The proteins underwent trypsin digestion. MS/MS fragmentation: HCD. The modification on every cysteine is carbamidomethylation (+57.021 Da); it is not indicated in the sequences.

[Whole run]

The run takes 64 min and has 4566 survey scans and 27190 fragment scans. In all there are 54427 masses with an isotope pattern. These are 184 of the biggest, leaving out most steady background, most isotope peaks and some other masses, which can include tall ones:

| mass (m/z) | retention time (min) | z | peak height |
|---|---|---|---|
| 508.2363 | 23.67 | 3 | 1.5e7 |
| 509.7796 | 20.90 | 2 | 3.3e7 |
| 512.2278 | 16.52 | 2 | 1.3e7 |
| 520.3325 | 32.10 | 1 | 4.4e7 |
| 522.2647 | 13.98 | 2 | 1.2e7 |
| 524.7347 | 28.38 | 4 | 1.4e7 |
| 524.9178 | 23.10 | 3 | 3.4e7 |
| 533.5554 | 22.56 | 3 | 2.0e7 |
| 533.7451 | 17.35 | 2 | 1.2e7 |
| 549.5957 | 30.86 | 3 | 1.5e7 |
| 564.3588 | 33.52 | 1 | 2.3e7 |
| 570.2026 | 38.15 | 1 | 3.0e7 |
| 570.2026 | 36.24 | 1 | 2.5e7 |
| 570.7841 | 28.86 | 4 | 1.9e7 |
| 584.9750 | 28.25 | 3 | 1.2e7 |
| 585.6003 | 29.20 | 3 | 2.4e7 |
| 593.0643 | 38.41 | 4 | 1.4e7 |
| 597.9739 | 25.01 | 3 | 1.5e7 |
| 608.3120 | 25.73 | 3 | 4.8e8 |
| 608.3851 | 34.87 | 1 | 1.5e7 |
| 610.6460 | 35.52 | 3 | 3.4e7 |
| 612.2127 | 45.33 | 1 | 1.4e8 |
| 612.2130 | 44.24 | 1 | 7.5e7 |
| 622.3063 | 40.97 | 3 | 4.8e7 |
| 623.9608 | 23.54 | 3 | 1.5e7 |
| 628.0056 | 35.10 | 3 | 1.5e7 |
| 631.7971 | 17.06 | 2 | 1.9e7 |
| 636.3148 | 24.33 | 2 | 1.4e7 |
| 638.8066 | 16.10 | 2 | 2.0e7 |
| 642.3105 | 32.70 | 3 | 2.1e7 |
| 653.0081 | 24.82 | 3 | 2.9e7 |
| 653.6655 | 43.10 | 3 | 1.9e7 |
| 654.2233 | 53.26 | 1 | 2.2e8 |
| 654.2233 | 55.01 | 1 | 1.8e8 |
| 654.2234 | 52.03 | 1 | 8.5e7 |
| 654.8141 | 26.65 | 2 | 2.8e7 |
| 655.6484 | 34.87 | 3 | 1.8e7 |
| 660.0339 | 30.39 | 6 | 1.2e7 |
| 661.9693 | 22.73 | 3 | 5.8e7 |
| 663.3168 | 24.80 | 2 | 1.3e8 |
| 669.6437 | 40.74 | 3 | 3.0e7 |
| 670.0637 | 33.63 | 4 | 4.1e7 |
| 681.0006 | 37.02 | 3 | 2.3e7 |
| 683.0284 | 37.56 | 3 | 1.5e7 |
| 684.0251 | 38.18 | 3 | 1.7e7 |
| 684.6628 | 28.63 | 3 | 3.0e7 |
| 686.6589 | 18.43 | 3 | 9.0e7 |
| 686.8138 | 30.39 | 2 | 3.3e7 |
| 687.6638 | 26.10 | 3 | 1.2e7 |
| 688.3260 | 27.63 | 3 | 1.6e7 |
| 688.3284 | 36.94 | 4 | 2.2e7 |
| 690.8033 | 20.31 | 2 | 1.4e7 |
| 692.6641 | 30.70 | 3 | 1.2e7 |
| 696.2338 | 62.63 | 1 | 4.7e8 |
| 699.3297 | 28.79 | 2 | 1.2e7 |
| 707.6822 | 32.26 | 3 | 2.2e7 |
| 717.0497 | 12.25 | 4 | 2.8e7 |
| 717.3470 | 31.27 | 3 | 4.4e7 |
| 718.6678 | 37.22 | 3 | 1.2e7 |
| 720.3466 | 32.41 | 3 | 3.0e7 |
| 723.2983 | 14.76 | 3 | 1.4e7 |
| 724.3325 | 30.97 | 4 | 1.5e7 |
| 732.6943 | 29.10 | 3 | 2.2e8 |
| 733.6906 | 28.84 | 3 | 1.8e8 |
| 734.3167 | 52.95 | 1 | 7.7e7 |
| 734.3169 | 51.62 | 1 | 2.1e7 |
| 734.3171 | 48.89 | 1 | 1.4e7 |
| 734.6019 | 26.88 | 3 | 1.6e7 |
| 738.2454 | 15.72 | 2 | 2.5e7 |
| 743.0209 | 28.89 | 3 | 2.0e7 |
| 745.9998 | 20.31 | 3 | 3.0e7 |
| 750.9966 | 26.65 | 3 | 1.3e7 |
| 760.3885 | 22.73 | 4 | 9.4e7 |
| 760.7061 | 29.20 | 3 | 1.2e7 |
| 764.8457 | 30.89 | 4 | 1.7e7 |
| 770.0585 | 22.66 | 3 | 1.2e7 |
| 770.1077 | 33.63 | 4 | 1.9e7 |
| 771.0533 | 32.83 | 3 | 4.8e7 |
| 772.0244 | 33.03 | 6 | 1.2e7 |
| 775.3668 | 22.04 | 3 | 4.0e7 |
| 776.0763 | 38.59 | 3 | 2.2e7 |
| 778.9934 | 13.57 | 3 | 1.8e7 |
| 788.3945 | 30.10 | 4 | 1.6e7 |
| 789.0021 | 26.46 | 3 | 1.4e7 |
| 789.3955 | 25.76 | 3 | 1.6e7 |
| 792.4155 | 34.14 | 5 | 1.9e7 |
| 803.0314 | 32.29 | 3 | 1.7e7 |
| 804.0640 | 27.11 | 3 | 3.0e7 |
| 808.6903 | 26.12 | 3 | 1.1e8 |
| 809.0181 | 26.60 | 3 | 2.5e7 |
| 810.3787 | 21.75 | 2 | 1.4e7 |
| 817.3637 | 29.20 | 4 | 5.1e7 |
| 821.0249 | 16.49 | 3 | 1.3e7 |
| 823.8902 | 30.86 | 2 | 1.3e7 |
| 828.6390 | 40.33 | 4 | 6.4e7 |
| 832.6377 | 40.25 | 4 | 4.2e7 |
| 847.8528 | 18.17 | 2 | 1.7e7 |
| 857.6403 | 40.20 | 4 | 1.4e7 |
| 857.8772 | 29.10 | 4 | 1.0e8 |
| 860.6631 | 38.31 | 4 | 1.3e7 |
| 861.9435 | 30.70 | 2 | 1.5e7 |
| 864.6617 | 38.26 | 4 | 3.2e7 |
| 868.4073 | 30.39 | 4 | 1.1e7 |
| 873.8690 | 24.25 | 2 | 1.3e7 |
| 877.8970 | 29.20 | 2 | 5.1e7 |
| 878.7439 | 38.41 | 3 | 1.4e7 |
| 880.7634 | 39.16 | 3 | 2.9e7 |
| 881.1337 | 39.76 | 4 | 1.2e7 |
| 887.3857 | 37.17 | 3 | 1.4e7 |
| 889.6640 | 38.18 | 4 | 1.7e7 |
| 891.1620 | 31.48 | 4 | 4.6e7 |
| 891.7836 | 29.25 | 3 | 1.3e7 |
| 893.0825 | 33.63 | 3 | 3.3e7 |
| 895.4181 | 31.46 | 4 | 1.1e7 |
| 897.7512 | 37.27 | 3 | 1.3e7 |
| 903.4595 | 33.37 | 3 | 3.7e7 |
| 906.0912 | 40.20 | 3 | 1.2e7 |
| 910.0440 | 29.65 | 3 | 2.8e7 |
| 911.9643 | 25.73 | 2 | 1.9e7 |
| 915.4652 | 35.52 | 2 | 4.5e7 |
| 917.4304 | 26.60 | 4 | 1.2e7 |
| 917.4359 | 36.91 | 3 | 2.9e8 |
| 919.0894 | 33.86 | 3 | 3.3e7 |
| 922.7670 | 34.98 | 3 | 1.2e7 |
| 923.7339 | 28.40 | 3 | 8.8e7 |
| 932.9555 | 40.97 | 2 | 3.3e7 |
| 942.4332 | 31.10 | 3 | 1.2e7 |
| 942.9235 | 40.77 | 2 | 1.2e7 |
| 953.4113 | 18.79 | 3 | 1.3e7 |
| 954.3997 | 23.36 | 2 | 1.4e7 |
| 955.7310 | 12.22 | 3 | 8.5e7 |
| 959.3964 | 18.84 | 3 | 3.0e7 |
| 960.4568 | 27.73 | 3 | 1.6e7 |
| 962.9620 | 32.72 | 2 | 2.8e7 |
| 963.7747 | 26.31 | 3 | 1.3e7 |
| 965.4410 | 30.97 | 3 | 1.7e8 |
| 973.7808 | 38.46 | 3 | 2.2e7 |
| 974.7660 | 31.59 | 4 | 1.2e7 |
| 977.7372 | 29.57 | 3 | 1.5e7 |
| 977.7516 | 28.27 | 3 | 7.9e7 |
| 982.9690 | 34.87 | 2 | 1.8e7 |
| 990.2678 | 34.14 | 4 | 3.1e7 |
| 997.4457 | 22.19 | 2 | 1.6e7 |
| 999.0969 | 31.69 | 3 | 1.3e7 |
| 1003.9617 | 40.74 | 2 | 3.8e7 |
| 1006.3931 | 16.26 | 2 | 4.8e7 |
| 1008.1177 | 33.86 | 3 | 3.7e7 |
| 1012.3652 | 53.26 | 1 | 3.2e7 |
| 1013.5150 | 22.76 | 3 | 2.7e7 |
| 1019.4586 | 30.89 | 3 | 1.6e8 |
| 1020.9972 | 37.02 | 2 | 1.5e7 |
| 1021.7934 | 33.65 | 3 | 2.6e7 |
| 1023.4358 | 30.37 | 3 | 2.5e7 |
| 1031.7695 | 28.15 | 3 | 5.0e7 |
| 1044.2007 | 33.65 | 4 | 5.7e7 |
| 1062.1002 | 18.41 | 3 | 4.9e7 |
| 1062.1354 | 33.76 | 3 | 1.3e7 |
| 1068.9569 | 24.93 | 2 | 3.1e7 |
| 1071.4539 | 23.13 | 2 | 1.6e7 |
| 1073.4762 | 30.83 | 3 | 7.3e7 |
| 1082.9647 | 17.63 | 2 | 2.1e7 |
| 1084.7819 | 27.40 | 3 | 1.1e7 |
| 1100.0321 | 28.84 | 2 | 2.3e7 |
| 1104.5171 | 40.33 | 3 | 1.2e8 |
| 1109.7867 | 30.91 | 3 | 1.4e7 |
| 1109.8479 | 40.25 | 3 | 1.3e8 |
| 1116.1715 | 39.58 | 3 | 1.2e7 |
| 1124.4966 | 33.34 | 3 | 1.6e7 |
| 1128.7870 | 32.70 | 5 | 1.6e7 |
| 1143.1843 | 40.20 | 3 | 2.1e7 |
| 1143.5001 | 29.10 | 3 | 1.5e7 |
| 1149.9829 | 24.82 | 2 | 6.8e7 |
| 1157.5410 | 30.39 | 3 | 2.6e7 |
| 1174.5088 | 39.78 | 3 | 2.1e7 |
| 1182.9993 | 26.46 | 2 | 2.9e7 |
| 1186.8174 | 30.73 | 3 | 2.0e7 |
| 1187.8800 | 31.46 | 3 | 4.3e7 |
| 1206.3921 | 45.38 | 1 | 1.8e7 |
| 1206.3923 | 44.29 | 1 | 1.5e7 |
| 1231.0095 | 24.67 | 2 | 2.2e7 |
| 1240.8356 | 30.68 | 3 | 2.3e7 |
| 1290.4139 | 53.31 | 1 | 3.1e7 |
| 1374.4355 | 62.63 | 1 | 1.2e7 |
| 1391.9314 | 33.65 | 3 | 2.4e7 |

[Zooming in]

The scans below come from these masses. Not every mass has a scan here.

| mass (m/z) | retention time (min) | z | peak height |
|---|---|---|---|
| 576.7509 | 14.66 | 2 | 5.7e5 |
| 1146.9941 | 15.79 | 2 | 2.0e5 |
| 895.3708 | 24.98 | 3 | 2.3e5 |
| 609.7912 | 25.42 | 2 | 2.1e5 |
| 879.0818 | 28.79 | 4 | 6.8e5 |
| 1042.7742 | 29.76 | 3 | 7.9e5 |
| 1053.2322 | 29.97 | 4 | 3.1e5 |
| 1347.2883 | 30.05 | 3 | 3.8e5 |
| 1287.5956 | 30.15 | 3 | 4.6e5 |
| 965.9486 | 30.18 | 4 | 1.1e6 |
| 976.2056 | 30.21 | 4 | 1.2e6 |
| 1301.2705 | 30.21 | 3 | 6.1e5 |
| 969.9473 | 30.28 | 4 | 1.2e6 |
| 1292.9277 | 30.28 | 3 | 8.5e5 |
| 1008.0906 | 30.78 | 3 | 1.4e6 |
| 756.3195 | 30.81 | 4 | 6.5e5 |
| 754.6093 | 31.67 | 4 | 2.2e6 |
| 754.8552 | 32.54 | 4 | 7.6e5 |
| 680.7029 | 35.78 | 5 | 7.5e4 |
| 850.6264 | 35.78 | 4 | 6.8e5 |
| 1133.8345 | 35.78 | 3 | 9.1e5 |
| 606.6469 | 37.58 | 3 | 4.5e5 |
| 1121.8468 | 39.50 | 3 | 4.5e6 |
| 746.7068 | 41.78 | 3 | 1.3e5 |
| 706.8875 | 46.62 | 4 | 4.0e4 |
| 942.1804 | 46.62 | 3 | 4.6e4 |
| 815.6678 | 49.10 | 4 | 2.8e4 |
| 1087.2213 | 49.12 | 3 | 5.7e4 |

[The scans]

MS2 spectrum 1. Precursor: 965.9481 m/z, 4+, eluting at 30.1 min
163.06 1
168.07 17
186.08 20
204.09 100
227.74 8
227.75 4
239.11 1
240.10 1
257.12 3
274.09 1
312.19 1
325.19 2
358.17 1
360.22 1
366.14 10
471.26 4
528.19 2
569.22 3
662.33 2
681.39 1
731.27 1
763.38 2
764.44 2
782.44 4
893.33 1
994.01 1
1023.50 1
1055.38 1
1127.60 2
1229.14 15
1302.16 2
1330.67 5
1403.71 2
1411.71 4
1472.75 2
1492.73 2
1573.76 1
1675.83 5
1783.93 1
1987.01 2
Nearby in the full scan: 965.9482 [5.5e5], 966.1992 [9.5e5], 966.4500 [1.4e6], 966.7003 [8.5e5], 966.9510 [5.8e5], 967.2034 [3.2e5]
Suggested sequence: ITQQPLTPASQVN(+1606.59)LTCQVQK - 0.90
Ions assigned: 168.07 (HexNAc-2H2O); 186.08 (HexNAc-H2O); 204.09 (HexNAc); 257.12 (int. QQ); 312.19 (int. PLT); 325.19 (b3-H2O); 358.17 (int. TQQ); 366.14 (HexHexNAc); 471.26 (b4); 528.19 (Hex2HexNAc); 662.33 (y5); 681.39 (b6); 763.38 (y6); 782.44 (b7); 1127.60 (Y0²⁺); 1229.14 (Y1²⁺); 1302.16 (Y1+Fuc²⁺); 1330.67 (Y2²⁺); 1403.71 (Y2+Fuc²⁺); 1411.71 (Y3²⁺); 1472.75 (y13); 1492.73 (Y4²⁺); 1573.76 (Y5²⁺); 1783.93 (y16)

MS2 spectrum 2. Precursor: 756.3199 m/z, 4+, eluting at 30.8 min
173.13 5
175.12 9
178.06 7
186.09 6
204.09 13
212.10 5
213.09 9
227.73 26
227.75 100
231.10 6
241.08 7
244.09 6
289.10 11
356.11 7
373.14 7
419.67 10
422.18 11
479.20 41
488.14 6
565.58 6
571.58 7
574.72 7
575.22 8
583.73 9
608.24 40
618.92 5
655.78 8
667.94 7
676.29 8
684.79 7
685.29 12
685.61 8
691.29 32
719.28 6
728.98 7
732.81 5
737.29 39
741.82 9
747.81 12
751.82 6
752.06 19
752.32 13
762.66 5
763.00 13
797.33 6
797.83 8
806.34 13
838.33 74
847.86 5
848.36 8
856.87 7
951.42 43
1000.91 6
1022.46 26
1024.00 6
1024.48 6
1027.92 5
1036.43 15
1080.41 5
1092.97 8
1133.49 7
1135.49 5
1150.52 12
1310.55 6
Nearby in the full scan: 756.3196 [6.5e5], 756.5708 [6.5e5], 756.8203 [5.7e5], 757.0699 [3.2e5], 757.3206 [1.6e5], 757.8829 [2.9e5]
Suggested sequence: QEDCPGSHSVSLANETCQALTEEGSCR - 0.99
Ions assigned: 175.12 (y1); 186.09 (int. AN); 231.10 (y4-H2O²⁺); 241.08 (b2-NH3); 244.09 (int. NE); 289.10 (int. CQ); 356.11 (b3-NH3); 373.14 (b3); 419.67 (y7²⁺); 422.18 (y3); 479.20 (y4); 583.73 (b11-H2O²⁺); 608.24 (y5); 655.78 (y11²⁺); 676.29 (b13-NH3²⁺); 684.79 (b13²⁺); 719.28 (y6-H2O); 732.81 (b14-H2O²⁺); 737.29 (y6); 741.82 (b14²⁺); 751.82 (precursor-H2O⁴⁺); 752.06 (precursor-NH3⁴⁺); 752.32 (precursor-NH3⁴⁺ 13C); 797.33 (b15-H2O²⁺); 797.83 (b15-NH3²⁺); 806.34 (b15²⁺); 838.33 (y7); 847.86 (b16-H2O²⁺); 848.36 (b16-NH3²⁺); 856.87 (b16²⁺); 951.42 (y8); 1000.91 (b18²⁺); 1022.46 (y9); 1036.43 (b19²⁺); 1080.41 (b10-NH3); 1092.97 (b20²⁺); 1133.49 (y10-NH3); 1150.52 (y10); 1310.55 (y11)

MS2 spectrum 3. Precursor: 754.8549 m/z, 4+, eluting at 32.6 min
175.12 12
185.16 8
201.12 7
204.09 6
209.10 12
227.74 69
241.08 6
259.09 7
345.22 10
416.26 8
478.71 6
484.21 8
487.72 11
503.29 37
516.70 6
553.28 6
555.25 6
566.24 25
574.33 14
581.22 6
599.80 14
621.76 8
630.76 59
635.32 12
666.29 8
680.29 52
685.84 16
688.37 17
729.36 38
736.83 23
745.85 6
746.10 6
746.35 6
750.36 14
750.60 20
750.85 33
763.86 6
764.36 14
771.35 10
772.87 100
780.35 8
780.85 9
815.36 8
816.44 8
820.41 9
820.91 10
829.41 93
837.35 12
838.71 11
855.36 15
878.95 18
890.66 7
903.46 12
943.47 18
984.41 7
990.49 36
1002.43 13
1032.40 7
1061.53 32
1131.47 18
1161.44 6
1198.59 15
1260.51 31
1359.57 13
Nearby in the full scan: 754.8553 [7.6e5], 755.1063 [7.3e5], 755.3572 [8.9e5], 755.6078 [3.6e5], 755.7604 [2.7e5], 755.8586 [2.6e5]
Suggested sequence: VGGTN(+0.98)HSGGSFEEVLSSTAHASSQNASAGIR - 0.85; else other - 0.15
Ions assigned: 175.12 (y1); 201.12 (int. LS); 209.10 (int. AH); 241.08 (int. EE-H2O); 259.09 (int. EE); 345.22 (y3); 416.26 (y4); 503.29 (y5); 553.28 (y17³⁺); 566.24 (b12²⁺); 574.33 (y6); 599.80 (y12²⁺); 621.76 (b13-H2O²⁺); 630.76 (b13²⁺); 635.32 (y13²⁺); 680.29 (b14²⁺); 685.84 (y14²⁺); 688.37 (y7); 729.36 (y15²⁺); 736.83 (b15²⁺); 750.36 (y22³⁺); 750.60 (precursor-NH3⁴⁺); 750.85 (precursor-NH3⁴⁺ 13C); 763.86 (y16-H2O²⁺); 764.36 (y16-NH3²⁺); 771.35 (b16-H2O²⁺); 772.87 (y16²⁺); 780.35 (b16²⁺); 780.85 (b16²⁺ 13C); 816.44 (y8); 820.41 (y17-H2O²⁺); 820.91 (y17-NH3²⁺); 829.41 (y17²⁺); 837.35 (b10-H2O); 838.71 (b26³⁺); 855.36 (b10); 878.95 (y18²⁺); 903.46 (y9); 943.47 (y19²⁺); 984.41 (b11-H2O); 990.49 (y10); 1002.43 (b11); 1061.53 (y11); 1131.47 (b12); 1198.59 (y12); 1260.51 (b13); 1359.57 (b14)

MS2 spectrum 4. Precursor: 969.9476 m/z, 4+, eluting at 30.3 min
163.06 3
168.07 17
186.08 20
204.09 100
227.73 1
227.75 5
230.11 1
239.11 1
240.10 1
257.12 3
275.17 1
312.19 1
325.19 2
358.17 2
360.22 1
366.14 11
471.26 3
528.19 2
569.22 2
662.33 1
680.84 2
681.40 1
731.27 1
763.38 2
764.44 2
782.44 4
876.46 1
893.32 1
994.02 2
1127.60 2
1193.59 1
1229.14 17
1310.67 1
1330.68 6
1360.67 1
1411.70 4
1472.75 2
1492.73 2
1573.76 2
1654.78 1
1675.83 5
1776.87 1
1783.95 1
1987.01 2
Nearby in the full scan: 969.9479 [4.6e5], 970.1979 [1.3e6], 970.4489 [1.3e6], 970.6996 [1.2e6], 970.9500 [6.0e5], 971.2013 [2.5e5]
Suggested sequence: ITQQPLTPASQVN(+1622.58)LTCQVQK - 0.90
Ions assigned: 168.07 (HexNAc-2H2O); 186.08 (HexNAc-H2O); 204.09 (HexNAc); 230.11 (int. TQ); 257.12 (int. QQ); 275.17 (y2); 312.19 (int. PLT); 325.19 (b3-H2O); 358.17 (int. TQQ); 366.14 (HexHexNAc); 471.26 (b4); 528.19 (Hex2HexNAc); 662.33 (y5); 763.38 (y6); 782.44 (b7); 876.46 (y7); 1127.60 (Y0²⁺); 1229.14 (Y1²⁺); 1330.68 (Y2²⁺); 1411.70 (Y3²⁺); 1472.75 (y13); 1492.73 (Y4²⁺); 1573.76 (Y5²⁺); 1783.95 (y16)

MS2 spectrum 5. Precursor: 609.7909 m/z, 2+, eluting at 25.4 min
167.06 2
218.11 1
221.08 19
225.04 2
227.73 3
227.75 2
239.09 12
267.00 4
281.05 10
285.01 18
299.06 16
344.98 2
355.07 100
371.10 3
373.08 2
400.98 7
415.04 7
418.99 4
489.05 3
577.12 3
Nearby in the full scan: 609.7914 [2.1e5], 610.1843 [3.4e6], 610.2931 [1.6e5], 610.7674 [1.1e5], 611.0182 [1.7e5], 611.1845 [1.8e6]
Suggested sequence: HIGGPESEPPQA - 0.45; else other - 0.55
Ions assigned: 218.11 (y2)

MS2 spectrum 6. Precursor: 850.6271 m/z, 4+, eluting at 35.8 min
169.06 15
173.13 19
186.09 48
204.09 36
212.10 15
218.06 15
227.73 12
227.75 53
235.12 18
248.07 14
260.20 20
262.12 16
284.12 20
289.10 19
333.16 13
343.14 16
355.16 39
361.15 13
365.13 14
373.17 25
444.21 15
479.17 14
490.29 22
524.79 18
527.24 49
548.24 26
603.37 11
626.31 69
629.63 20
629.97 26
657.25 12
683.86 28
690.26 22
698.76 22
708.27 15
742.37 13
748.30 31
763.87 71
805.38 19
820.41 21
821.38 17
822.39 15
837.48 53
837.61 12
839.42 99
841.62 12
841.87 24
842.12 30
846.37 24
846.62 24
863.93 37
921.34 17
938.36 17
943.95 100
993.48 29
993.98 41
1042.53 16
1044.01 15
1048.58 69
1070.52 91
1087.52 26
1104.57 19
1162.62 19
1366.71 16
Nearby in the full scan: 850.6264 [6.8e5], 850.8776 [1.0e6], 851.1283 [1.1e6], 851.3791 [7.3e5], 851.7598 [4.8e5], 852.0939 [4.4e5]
Suggested sequence: ANFNTCTECQSTVCSLCGFNPNPHLTEIK - 0.99
Ions assigned: 169.06 (b2-NH3); 186.09 (b2); 212.10 (int. NP); 218.06 (int. CG); 235.12 (int. PH); 248.07 (int. CS); 260.20 (y2); 262.12 (int. NF); 289.10 (int. CQ); 333.16 (b3); 343.14 (int. TVC-H2O); 361.15 (int. TVC); 365.13 (int. CGF); 479.17 (int. CGFN); 490.29 (y4); 524.79 (y9²⁺); 548.24 (b5); 603.37 (y5); 629.63 (y16³⁺); 629.97 (y16³⁺ 13C); 683.86 (y12²⁺); 690.26 (b6-H2O); 708.27 (b6); 763.87 (y13²⁺); 820.41 (y14²⁺); 821.38 (y21³⁺); 837.48 (y7); 846.37 (precursor-NH3⁴⁺); 846.62 (precursor-NH3⁴⁺ 13C); 863.93 (y15²⁺); 921.34 (b8-NH3); 938.36 (b8); 943.95 (y16²⁺); 993.48 (y17²⁺); 993.98 (y17²⁺ 13C); 1044.01 (y18²⁺); 1048.58 (y9); 1087.52 (y19²⁺); 1162.62 (y10); 1366.71 (y12)

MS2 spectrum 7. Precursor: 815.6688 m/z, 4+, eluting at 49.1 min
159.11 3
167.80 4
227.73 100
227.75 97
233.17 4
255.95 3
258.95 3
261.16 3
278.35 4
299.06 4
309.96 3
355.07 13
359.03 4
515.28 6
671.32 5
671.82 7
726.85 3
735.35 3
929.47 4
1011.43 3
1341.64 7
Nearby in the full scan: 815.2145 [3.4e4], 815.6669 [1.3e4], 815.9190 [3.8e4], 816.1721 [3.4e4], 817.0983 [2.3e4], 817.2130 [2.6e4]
Suggested sequence: LFGLGASLLTQASTLMSVQPEADTQGQPSPSK - 0.60; else other - 0.40
Ions assigned: 233.17 (a2); 261.16 (b2); 515.28 (y5); 671.32 (y13²⁺); 671.82 (y13²⁺ 13C); 735.35 (y14²⁺); 929.47 (y9); 1341.64 (y13)

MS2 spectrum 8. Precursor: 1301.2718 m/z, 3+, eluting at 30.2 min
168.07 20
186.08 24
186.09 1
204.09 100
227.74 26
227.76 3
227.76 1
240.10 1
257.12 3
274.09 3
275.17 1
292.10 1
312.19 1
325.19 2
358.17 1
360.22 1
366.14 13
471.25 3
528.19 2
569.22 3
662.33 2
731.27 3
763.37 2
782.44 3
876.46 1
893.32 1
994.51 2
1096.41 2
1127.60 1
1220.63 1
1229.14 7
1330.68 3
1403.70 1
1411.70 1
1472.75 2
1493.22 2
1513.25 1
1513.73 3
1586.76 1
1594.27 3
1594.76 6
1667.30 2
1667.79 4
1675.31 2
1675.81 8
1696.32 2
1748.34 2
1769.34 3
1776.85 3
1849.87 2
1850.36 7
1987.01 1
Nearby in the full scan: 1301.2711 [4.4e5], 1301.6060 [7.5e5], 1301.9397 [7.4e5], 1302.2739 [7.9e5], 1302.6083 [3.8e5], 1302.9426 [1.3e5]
Suggested sequence: ITQQPLTPASQVNLTCQVQK, glycosylated (about 1648 Da of glycan, composition uncertain) - 0.90
Ions assigned: 168.07 (HexNAc-2H2O); 186.08 (HexNAc-H2O); 204.09 (HexNAc); 257.12 (int. QQ); 275.17 (y2); 312.19 (int. PLT); 325.19 (b3-H2O); 358.17 (int. TQQ); 366.14 (HexHexNAc); 471.25 (b4); 528.19 (Hex2HexNAc); 662.33 (y5); 763.37 (y6); 782.44 (b7); 876.46 (y7); 1127.60 (Y0²⁺); 1229.14 (Y1²⁺); 1330.68 (Y2²⁺); 1403.70 (Y2+Fuc²⁺); 1411.70 (Y3²⁺); 1472.75 (y13)

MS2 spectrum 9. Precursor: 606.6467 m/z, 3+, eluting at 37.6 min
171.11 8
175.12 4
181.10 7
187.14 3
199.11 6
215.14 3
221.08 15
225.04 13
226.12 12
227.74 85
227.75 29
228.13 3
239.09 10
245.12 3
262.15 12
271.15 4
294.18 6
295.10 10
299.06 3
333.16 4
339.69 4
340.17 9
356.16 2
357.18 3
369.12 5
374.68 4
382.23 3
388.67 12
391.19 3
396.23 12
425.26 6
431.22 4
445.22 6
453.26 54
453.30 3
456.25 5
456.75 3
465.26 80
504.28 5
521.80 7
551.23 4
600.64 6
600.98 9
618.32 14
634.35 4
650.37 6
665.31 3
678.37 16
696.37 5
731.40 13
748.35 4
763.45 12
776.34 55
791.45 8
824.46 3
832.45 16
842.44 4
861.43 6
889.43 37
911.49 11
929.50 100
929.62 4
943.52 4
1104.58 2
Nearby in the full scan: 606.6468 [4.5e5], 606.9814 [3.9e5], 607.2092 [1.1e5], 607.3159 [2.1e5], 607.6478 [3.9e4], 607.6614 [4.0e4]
Suggested sequence: NRCLTMLSDIQPLEK - 0.40; else other - 0.60
Ions assigned: 187.14 (int. LT-CO); 215.14 (int. LT); 226.12 (int. QP); 271.15 (b2); 357.18 (int. DIQ); 388.67 (b6²⁺); 445.22 (b7²⁺); 456.25 (y8-H2O²⁺); 456.75 (y8-NH3²⁺); 465.26 (y8²⁺); 521.80 (y9²⁺); 600.64 (precursor-H2O³⁺); 600.98 (precursor-NH3³⁺); 776.34 (b6); 824.46 (y7-H2O); 861.43 (a7); 889.43 (b7); 911.49 (y8-H2O); 929.50 (y8)

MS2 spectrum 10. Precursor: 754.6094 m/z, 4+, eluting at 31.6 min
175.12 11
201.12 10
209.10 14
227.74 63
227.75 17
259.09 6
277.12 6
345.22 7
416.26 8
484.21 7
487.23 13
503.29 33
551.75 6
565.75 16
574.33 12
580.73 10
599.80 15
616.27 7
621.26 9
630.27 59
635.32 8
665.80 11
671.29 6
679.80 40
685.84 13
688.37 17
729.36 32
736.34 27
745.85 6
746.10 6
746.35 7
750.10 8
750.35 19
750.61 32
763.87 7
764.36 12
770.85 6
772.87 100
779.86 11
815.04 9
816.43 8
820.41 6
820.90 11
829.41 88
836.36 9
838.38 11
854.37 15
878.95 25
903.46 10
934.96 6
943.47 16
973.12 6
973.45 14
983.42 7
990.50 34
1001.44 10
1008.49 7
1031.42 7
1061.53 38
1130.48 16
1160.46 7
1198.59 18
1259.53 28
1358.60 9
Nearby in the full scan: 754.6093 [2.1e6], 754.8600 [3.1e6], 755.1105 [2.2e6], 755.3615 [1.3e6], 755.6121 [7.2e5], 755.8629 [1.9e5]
Against scan 3, the neutral mass is about 0.98 Da lighter. Recurring here: scan 3's y12²⁺, y13²⁺, y14²⁺, y15²⁺, y16²⁺, y17²⁺, y18²⁺ and y19²⁺. Shifted by that mass, divided by the ion's charge: scan 3's b10 to 854.37, b11 to 1001.44, b12 to 1130.48, b12²⁺ to 565.75, b13 to 1259.53.
Suggested sequence: VGGTNHSGGSFEEVLSSTAHASSQNASAGIR - 0.99
Ions assigned: 175.12 (y1); 201.12 (int. LS); 209.10 (int. AH); 259.09 (int. EE); 277.12 (int. FE); 345.22 (y3); 416.26 (y4); 503.29 (y5); 565.75 (b12²⁺); 574.33 (y6); 599.80 (y12²⁺); 621.26 (b13-H2O²⁺); 630.27 (b13²⁺); 635.32 (y13²⁺); 671.29 (b14-NH3²⁺); 679.80 (b14²⁺); 685.84 (y14²⁺); 688.37 (y7); 729.36 (y15²⁺); 736.34 (b15²⁺); 750.10 (precursor-H2O⁴⁺); 750.35 (precursor-H2O⁴⁺ 13C); 750.61 (precursor-H2O⁴⁺ 13C2); 763.87 (y16-H2O²⁺); 764.36 (y16-NH3²⁺); 770.85 (b16-H2O²⁺); 772.87 (y16²⁺); 779.86 (b16²⁺); 816.43 (y8); 820.41 (y17-H2O²⁺); 820.90 (y17-NH3²⁺); 829.41 (y17²⁺); 836.36 (b10-H2O); 838.38 (b26³⁺); 854.37 (b10); 878.95 (y18²⁺); 903.46 (y9); 934.96 (y19-NH3²⁺); 943.47 (y19²⁺); 973.45 (a11); 983.42 (b11-H2O); 990.50 (y10); 1001.44 (b11); 1061.53 (y11); 1130.48 (b12); 1198.59 (y12); 1259.53 (b13); 1358.60 (b14)

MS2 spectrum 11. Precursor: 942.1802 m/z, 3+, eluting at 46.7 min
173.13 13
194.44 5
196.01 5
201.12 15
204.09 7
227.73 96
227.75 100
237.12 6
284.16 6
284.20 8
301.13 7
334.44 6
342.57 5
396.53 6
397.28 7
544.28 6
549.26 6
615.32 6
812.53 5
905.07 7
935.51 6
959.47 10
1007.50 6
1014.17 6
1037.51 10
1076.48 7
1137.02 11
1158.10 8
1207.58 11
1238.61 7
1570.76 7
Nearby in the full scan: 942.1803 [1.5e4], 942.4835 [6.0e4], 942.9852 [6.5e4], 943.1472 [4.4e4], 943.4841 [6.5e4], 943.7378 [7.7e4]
Suggested sequence: VIALIGIASATDGVVTQFHSLPVEMQK - 0.60; else other - 0.40
Ions assigned: 284.20 (b3); 397.28 (b4); 1037.51 (y19²⁺); 1158.10 (y22²⁺)

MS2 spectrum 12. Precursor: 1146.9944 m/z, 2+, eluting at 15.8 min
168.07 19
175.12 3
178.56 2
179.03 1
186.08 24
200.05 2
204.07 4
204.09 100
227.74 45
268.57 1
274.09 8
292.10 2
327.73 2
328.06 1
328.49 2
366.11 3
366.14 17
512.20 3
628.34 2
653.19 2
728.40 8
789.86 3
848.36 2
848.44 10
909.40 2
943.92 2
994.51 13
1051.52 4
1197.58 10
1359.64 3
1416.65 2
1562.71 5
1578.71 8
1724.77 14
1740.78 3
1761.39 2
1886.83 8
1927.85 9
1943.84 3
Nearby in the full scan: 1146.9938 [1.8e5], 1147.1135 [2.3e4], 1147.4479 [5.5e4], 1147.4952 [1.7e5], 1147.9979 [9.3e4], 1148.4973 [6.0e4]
Suggested sequence: unknown

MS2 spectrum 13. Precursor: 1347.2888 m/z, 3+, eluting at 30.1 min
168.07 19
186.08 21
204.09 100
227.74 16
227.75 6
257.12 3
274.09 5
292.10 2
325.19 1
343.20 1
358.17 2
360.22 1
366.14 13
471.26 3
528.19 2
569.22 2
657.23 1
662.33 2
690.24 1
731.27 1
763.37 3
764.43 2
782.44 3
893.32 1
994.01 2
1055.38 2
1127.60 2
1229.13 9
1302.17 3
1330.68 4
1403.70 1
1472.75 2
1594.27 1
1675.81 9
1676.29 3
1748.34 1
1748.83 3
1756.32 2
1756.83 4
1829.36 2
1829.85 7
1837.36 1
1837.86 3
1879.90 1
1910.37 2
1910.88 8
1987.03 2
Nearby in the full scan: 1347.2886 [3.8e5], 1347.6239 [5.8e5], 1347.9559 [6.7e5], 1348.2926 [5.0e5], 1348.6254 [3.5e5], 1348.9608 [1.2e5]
Suggested sequence: ITQQPLTPASQVNLTCQVQK plus an N-glycan near 1785 Da; its composition is open, taking the precursor as the M+1 isotope peak - 0.90
Ions assigned: 168.07 (HexNAc-2H2O); 186.08 (HexNAc-H2O); 204.09 (HexNAc); 257.12 (int. QQ); 325.19 (b3-H2O); 343.20 (b3); 358.17 (int. TQQ); 366.14 (HexHexNAc); 471.26 (b4); 528.19 (Hex2HexNAc); 662.33 (y5); 763.37 (y6); 764.43 (b7-H2O); 782.44 (b7); 1127.60 (Y0²⁺); 1229.13 (Y1²⁺); 1330.68 (Y2²⁺); 1472.75 (y13)

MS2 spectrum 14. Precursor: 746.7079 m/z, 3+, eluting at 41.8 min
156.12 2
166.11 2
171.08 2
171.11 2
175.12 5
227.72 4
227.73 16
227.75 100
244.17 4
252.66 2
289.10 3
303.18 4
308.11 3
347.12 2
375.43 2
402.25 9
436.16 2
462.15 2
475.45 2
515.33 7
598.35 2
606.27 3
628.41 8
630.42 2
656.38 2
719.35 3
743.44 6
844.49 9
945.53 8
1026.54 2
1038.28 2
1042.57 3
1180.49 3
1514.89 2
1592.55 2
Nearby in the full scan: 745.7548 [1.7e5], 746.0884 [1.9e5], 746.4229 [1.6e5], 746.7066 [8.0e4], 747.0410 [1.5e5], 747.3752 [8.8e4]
Suggested sequence: GIFCQIDSGSDLTTDLIVQR - 0.99
Ions assigned: 171.11 (b2); 175.12 (y1); 303.18 (y2); 347.12 (int. DSGS); 402.25 (y3); 436.16 (int. FCQ); 515.33 (y4); 606.27 (b5); 628.41 (y5); 719.35 (b6); 743.44 (y6); 844.49 (y7); 945.53 (y8); 1180.49 (b11)

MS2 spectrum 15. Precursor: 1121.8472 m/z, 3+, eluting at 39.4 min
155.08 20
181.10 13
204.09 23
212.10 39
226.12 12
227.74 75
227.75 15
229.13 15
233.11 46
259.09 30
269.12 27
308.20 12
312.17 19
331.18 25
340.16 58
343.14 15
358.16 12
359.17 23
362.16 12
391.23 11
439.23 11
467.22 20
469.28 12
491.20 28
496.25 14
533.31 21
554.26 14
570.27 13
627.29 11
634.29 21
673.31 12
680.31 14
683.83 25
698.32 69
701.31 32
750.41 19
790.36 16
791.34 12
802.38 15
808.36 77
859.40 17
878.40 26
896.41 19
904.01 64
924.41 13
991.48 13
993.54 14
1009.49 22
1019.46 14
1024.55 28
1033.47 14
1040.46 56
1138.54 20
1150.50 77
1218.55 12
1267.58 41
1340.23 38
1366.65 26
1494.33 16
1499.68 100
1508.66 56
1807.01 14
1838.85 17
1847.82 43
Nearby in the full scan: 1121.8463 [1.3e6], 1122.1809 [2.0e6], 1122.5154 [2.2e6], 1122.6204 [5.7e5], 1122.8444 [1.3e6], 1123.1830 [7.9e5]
Suggested sequence: no reliable match

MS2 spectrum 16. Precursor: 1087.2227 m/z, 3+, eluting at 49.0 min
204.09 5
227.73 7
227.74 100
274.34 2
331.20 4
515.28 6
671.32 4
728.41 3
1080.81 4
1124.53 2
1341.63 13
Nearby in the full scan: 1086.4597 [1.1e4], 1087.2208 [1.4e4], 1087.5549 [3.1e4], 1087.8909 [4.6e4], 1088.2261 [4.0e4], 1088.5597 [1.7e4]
Suggested sequence: LFGLGASLLTQASTLMSVQPEADTQGQPSPSK - 0.60; else other - 0.40
Ions assigned: 331.20 (y3); 515.28 (y5); 671.32 (y13²⁺); 1341.63 (y13)

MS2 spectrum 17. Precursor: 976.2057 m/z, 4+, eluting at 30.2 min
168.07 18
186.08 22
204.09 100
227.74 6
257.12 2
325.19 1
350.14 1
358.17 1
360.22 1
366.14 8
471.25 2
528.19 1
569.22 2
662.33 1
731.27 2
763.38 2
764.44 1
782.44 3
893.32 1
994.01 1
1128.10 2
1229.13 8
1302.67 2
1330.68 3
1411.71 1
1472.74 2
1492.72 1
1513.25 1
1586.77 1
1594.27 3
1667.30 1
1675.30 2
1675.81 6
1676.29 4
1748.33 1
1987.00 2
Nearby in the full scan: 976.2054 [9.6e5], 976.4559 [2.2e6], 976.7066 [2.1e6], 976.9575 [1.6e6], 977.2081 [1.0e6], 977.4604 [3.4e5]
Suggested sequence: ITQQPLTPASQVNLTCQVQK, glycosylated (about 1648 Da of glycan, composition uncertain) - 0.90
Ions assigned: 168.07 (HexNAc-2H2O); 186.08 (HexNAc-H2O); 204.09 (HexNAc); 257.12 (int. QQ); 325.19 (b3-H2O); 358.17 (int. TQQ); 366.14 (HexHexNAc); 471.25 (b4); 528.19 (Hex2HexNAc); 662.33 (y5); 763.38 (y6); 782.44 (b7); 1229.13 (Y1²⁺); 1330.68 (Y2²⁺); 1411.71 (Y3²⁺); 1472.74 (y13); 1492.72 (Y4²⁺)

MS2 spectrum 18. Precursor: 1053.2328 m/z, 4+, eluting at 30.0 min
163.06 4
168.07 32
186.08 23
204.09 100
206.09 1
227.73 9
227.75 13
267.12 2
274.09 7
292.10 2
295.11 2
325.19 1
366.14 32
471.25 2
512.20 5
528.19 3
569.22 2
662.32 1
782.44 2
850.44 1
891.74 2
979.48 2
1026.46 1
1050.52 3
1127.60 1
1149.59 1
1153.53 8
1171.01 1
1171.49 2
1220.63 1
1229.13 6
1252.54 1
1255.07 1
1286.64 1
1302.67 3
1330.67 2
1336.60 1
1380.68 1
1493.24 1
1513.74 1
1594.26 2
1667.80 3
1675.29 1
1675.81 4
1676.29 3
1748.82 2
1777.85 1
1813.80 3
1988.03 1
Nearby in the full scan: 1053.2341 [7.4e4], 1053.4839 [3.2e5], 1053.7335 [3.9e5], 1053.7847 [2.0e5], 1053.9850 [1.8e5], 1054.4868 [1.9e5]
Suggested sequence: no peptide assigned

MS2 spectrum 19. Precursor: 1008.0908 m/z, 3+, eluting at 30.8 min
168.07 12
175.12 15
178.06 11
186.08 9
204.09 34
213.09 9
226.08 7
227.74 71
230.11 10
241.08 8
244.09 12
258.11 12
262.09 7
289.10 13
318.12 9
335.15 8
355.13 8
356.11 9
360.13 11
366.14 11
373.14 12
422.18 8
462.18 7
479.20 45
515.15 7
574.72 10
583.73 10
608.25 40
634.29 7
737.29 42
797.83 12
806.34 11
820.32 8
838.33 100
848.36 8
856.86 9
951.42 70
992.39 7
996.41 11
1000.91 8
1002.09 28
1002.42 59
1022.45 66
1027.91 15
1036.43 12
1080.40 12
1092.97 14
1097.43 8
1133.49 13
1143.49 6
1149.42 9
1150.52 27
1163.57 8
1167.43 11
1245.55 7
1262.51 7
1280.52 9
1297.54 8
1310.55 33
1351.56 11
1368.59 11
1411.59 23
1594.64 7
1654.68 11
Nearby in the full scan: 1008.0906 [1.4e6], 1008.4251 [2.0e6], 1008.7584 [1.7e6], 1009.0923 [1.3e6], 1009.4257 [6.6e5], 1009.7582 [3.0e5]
Same neutral mass as scan 2, in a different charge state and at about the same time. Shared peaks include that scan's y4, y5, y6, y7, y8, y9, y10 and y11.
Suggested sequence: QEDCPGSHSVSLANETCQALTEEGSCR - 0.99
Ions assigned: 175.12 (y1); 226.08 (int. NE-H2O); 230.11 (a2); 241.08 (b2-NH3); 244.09 (int. NE); 258.11 (b2); 262.09 (int. TC); 289.10 (int. CQ); 318.12 (y2-NH3); 335.15 (y2); 355.13 (b3-H2O); 356.11 (b3-NH3); 360.13 (int. CQA); 373.14 (b3); 422.18 (y3); 462.18 (y4-NH3); 479.20 (y4); 515.15 (b4-H2O); 583.73 (b11-H2O²⁺); 608.25 (y5); 737.29 (y6); 797.83 (b15-NH3²⁺); 806.34 (b15²⁺); 820.32 (y7-H2O); 838.33 (y7); 856.86 (b16²⁺); 951.42 (y8); 992.39 (b18-NH3²⁺); 1000.91 (b18²⁺); 1002.09 (precursor-H2O³⁺); 1002.42 (precursor-NH3³⁺); 1022.45 (y9); 1027.91 (b19-NH3²⁺); 1036.43 (b19²⁺); 1080.40 (b10-NH3); 1092.97 (b20²⁺); 1097.43 (b10); 1133.49 (y10-NH3); 1143.49 (b21²⁺); 1150.52 (y10); 1167.43 (b11-NH3); 1245.55 (y23²⁺); 1280.52 (b12-NH3); 1297.54 (b12); 1310.55 (y11); 1351.56 (b13-NH3); 1368.59 (b13); 1411.59 (y12); 1594.64 (b15-NH3); 1654.68 (y14)

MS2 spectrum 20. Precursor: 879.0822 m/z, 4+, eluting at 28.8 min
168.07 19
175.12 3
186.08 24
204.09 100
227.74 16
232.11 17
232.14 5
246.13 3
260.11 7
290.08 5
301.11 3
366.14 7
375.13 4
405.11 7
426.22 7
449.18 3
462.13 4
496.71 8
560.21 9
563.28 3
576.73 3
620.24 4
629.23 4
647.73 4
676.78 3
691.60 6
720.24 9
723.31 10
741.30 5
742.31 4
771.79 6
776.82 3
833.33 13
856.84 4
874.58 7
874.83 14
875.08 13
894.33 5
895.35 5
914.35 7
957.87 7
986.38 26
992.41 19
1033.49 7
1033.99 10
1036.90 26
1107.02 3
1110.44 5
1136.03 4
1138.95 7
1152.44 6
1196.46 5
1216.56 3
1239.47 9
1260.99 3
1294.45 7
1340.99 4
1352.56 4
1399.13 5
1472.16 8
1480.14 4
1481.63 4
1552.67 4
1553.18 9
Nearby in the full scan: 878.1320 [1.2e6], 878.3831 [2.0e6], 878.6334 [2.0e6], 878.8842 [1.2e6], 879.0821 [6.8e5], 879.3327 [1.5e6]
Suggested sequence: CVDGQCICEDGFTGSDCAELSCPGDCHGHGR - 0.99
Ions assigned: 175.12 (y1); 232.11 (a2); 232.14 (y2); 260.11 (b2); 290.08 (int. CE); 301.11 (int. DGQ); 375.13 (b3); 405.11 (int. CED); 426.22 (y4); 462.13 (int. CEDG); 496.71 (y9²⁺); 560.21 (b5); 563.28 (y5); 576.73 (y10²⁺); 620.24 (y11²⁺); 676.78 (y12²⁺); 691.60 (y19³⁺); 720.24 (b6); 723.31 (y6); 741.30 (y13²⁺); 776.82 (y14²⁺); 833.33 (b7); 856.84 (y15²⁺); 874.58 (precursor-H2O⁴⁺); 874.83 (precursor-NH3⁴⁺); 875.08 (precursor-NH3⁴⁺ 13C); 894.33 (y24³⁺); 895.35 (y8); 914.35 (y16²⁺); 957.87 (y17²⁺); 986.38 (y18²⁺); 992.41 (y9); 1036.90 (y19²⁺); 1110.44 (y20²⁺); 1138.95 (y21²⁺); 1152.44 (y10); 1196.46 (y22²⁺); 1239.47 (y11); 1260.99 (y23²⁺); 1294.45 (b11); 1340.99 (y24²⁺); 1352.56 (y12)

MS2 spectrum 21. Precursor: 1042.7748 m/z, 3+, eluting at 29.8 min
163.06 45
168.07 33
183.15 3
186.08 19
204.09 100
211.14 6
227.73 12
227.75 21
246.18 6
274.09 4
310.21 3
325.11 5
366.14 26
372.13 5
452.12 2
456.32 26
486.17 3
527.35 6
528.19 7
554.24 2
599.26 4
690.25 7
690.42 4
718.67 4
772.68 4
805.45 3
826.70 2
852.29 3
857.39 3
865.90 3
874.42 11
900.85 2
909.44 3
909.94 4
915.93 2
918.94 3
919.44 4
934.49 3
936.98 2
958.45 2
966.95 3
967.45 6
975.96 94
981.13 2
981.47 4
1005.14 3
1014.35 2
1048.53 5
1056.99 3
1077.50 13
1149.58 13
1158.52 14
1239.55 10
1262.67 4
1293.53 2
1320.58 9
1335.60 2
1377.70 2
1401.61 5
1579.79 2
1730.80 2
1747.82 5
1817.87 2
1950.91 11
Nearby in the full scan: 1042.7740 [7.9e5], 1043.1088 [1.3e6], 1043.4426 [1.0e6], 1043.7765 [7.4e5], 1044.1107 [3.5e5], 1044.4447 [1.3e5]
Suggested sequence: NPCNITNEDYAPLVK, glycosylated (about 1378 Da of glycan, composition uncertain) - 0.90
Ions assigned: 168.07 (HexNAc-2H2O); 183.15 (int. PL-CO); 186.08 (HexNAc-H2O); 204.09 (HexNAc); 211.14 (int. PL); 246.18 (y2); 310.21 (int. PLV); 366.14 (HexHexNAc); 372.13 (b3); 456.32 (y4); 486.17 (b4); 527.35 (y5); 528.19 (Hex2HexNAc); 599.26 (b5); 690.42 (y6); 718.67 (Y2³⁺); 772.68 (Y3³⁺); 805.45 (y7); 826.70 (Y4³⁺); 874.42 (Y0²⁺); 934.49 (y8); 975.96 (Y1²⁺); 1048.53 (y9); 1077.50 (Y2²⁺); 1149.58 (y10); 1158.52 (Y3²⁺); 1239.55 (Y4²⁺); 1262.67 (y11); 1320.58 (Y5²⁺); 1747.82 (Y0); 1950.91 (Y1)

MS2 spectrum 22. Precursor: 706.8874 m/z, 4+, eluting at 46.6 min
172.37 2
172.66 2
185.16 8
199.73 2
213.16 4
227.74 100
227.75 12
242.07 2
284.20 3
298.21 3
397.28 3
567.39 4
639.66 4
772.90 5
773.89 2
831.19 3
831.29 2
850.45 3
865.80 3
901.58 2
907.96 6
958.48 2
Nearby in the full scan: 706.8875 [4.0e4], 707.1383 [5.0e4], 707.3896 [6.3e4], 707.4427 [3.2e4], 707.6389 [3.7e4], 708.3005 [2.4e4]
Suggested sequence: VIALIGIASATDGVVTQFHSLPVEMQK - 0.90
Ions assigned: 185.16 (a2); 213.16 (b2); 284.20 (b3); 397.28 (b4); 567.39 (b6); 850.45 (y15²⁺); 907.96 (y16²⁺); 958.48 (y17²⁺)

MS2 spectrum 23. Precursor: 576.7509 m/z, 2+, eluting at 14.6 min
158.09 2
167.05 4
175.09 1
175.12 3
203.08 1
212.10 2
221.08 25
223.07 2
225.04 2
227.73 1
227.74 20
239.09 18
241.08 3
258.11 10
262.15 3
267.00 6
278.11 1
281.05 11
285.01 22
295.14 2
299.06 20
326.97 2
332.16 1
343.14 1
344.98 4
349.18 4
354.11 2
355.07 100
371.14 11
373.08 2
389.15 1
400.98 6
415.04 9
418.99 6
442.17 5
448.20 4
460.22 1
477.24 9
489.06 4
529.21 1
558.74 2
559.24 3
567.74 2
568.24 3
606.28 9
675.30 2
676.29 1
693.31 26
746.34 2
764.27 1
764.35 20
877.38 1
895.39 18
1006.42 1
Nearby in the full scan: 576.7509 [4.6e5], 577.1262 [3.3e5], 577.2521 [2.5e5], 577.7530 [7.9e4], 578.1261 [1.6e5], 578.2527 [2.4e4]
Suggested sequence: EQMASEQSSR - 0.99
Ions assigned: 158.09 (y1-NH3); 175.12 (y1); 241.08 (b2-NH3); 258.11 (b2); 262.15 (y2); 332.16 (y3-NH3); 349.18 (y3); 371.14 (b3-H2O); 389.15 (b3); 442.17 (b4-H2O); 448.20 (y8²⁺); 460.22 (y4-NH3); 477.24 (y4); 529.21 (b5-H2O); 567.74 (precursor-H2O²⁺); 568.24 (precursor-NH3²⁺); 606.28 (y5); 675.30 (y6-H2O); 676.29 (y6-NH3); 693.31 (y6); 746.34 (y7-H2O); 764.35 (y7); 877.38 (y8-H2O); 895.39 (y8); 1006.42 (y9-NH3)

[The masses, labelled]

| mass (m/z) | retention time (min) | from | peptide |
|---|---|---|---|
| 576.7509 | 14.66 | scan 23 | EQMASEQSSR |
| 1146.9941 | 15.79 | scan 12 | unknown |
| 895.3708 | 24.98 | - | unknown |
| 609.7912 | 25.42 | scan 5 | HIGGPESEPPQA (only a guess) |
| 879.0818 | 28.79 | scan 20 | CVDGQCICEDGFTGSDCAELSCPGDCHGHGR |
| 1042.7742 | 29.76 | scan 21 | NPCNITNEDYAPLVK with an N-glycan of about 1378 Da, composition not settled |
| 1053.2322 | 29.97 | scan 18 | unknown |
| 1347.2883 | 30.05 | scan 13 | ITQQPLTPASQVNLTCQVQK carrying about 1785 Da of N-glycan of unsettled composition, taking the precursor as the M+1 isotope peak |
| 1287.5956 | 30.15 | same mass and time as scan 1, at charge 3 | ITQQPLTPASQVN(+1606.59)LTCQVQK |
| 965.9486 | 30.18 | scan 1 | ITQQPLTPASQVN(+1606.59)LTCQVQK |
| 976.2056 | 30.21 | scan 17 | ITQQPLTPASQVNLTCQVQK plus an N-glycan near 1648 Da; its composition is open |
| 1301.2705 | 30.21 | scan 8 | ITQQPLTPASQVNLTCQVQK with an N-glycan of about 1648 Da, composition not settled |
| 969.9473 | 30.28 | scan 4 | ITQQPLTPASQVN(+1622.58)LTCQVQK |
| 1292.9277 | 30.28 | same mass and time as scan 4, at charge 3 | ITQQPLTPASQVN(+1622.58)LTCQVQK |
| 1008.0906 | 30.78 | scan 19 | QEDCPGSHSVSLANETCQALTEEGSCR |
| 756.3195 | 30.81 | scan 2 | QEDCPGSHSVSLANETCQALTEEGSCR |
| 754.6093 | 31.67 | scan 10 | VGGTNHSGGSFEEVLSSTAHASSQNASAGIR |
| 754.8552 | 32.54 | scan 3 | VGGTN(+0.98)HSGGSFEEVLSSTAHASSQNASAGIR |
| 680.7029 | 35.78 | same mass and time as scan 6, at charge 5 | ANFNTCTECQSTVCSLCGFNPNPHLTEIK |
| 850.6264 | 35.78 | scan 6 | ANFNTCTECQSTVCSLCGFNPNPHLTEIK |
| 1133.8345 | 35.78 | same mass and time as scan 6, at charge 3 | ANFNTCTECQSTVCSLCGFNPNPHLTEIK |
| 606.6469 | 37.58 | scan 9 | NRCLTMLSDIQPLEK (only a guess) |
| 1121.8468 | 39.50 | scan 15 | unknown |
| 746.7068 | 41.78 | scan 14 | GIFCQIDSGSDLTTDLIVQR |
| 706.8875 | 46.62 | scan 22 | VIALIGIASATDGVVTQFHSLPVEMQK |
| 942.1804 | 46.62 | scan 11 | VIALIGIASATDGVVTQFHSLPVEMQK (uncertain) |
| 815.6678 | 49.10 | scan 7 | LFGLGASLLTQASTLMSVQPEADTQGQPSPSK (uncertain) |
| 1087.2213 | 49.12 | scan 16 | LFGLGASLLTQASTLMSVQPEADTQGQPSPSK (uncertain) |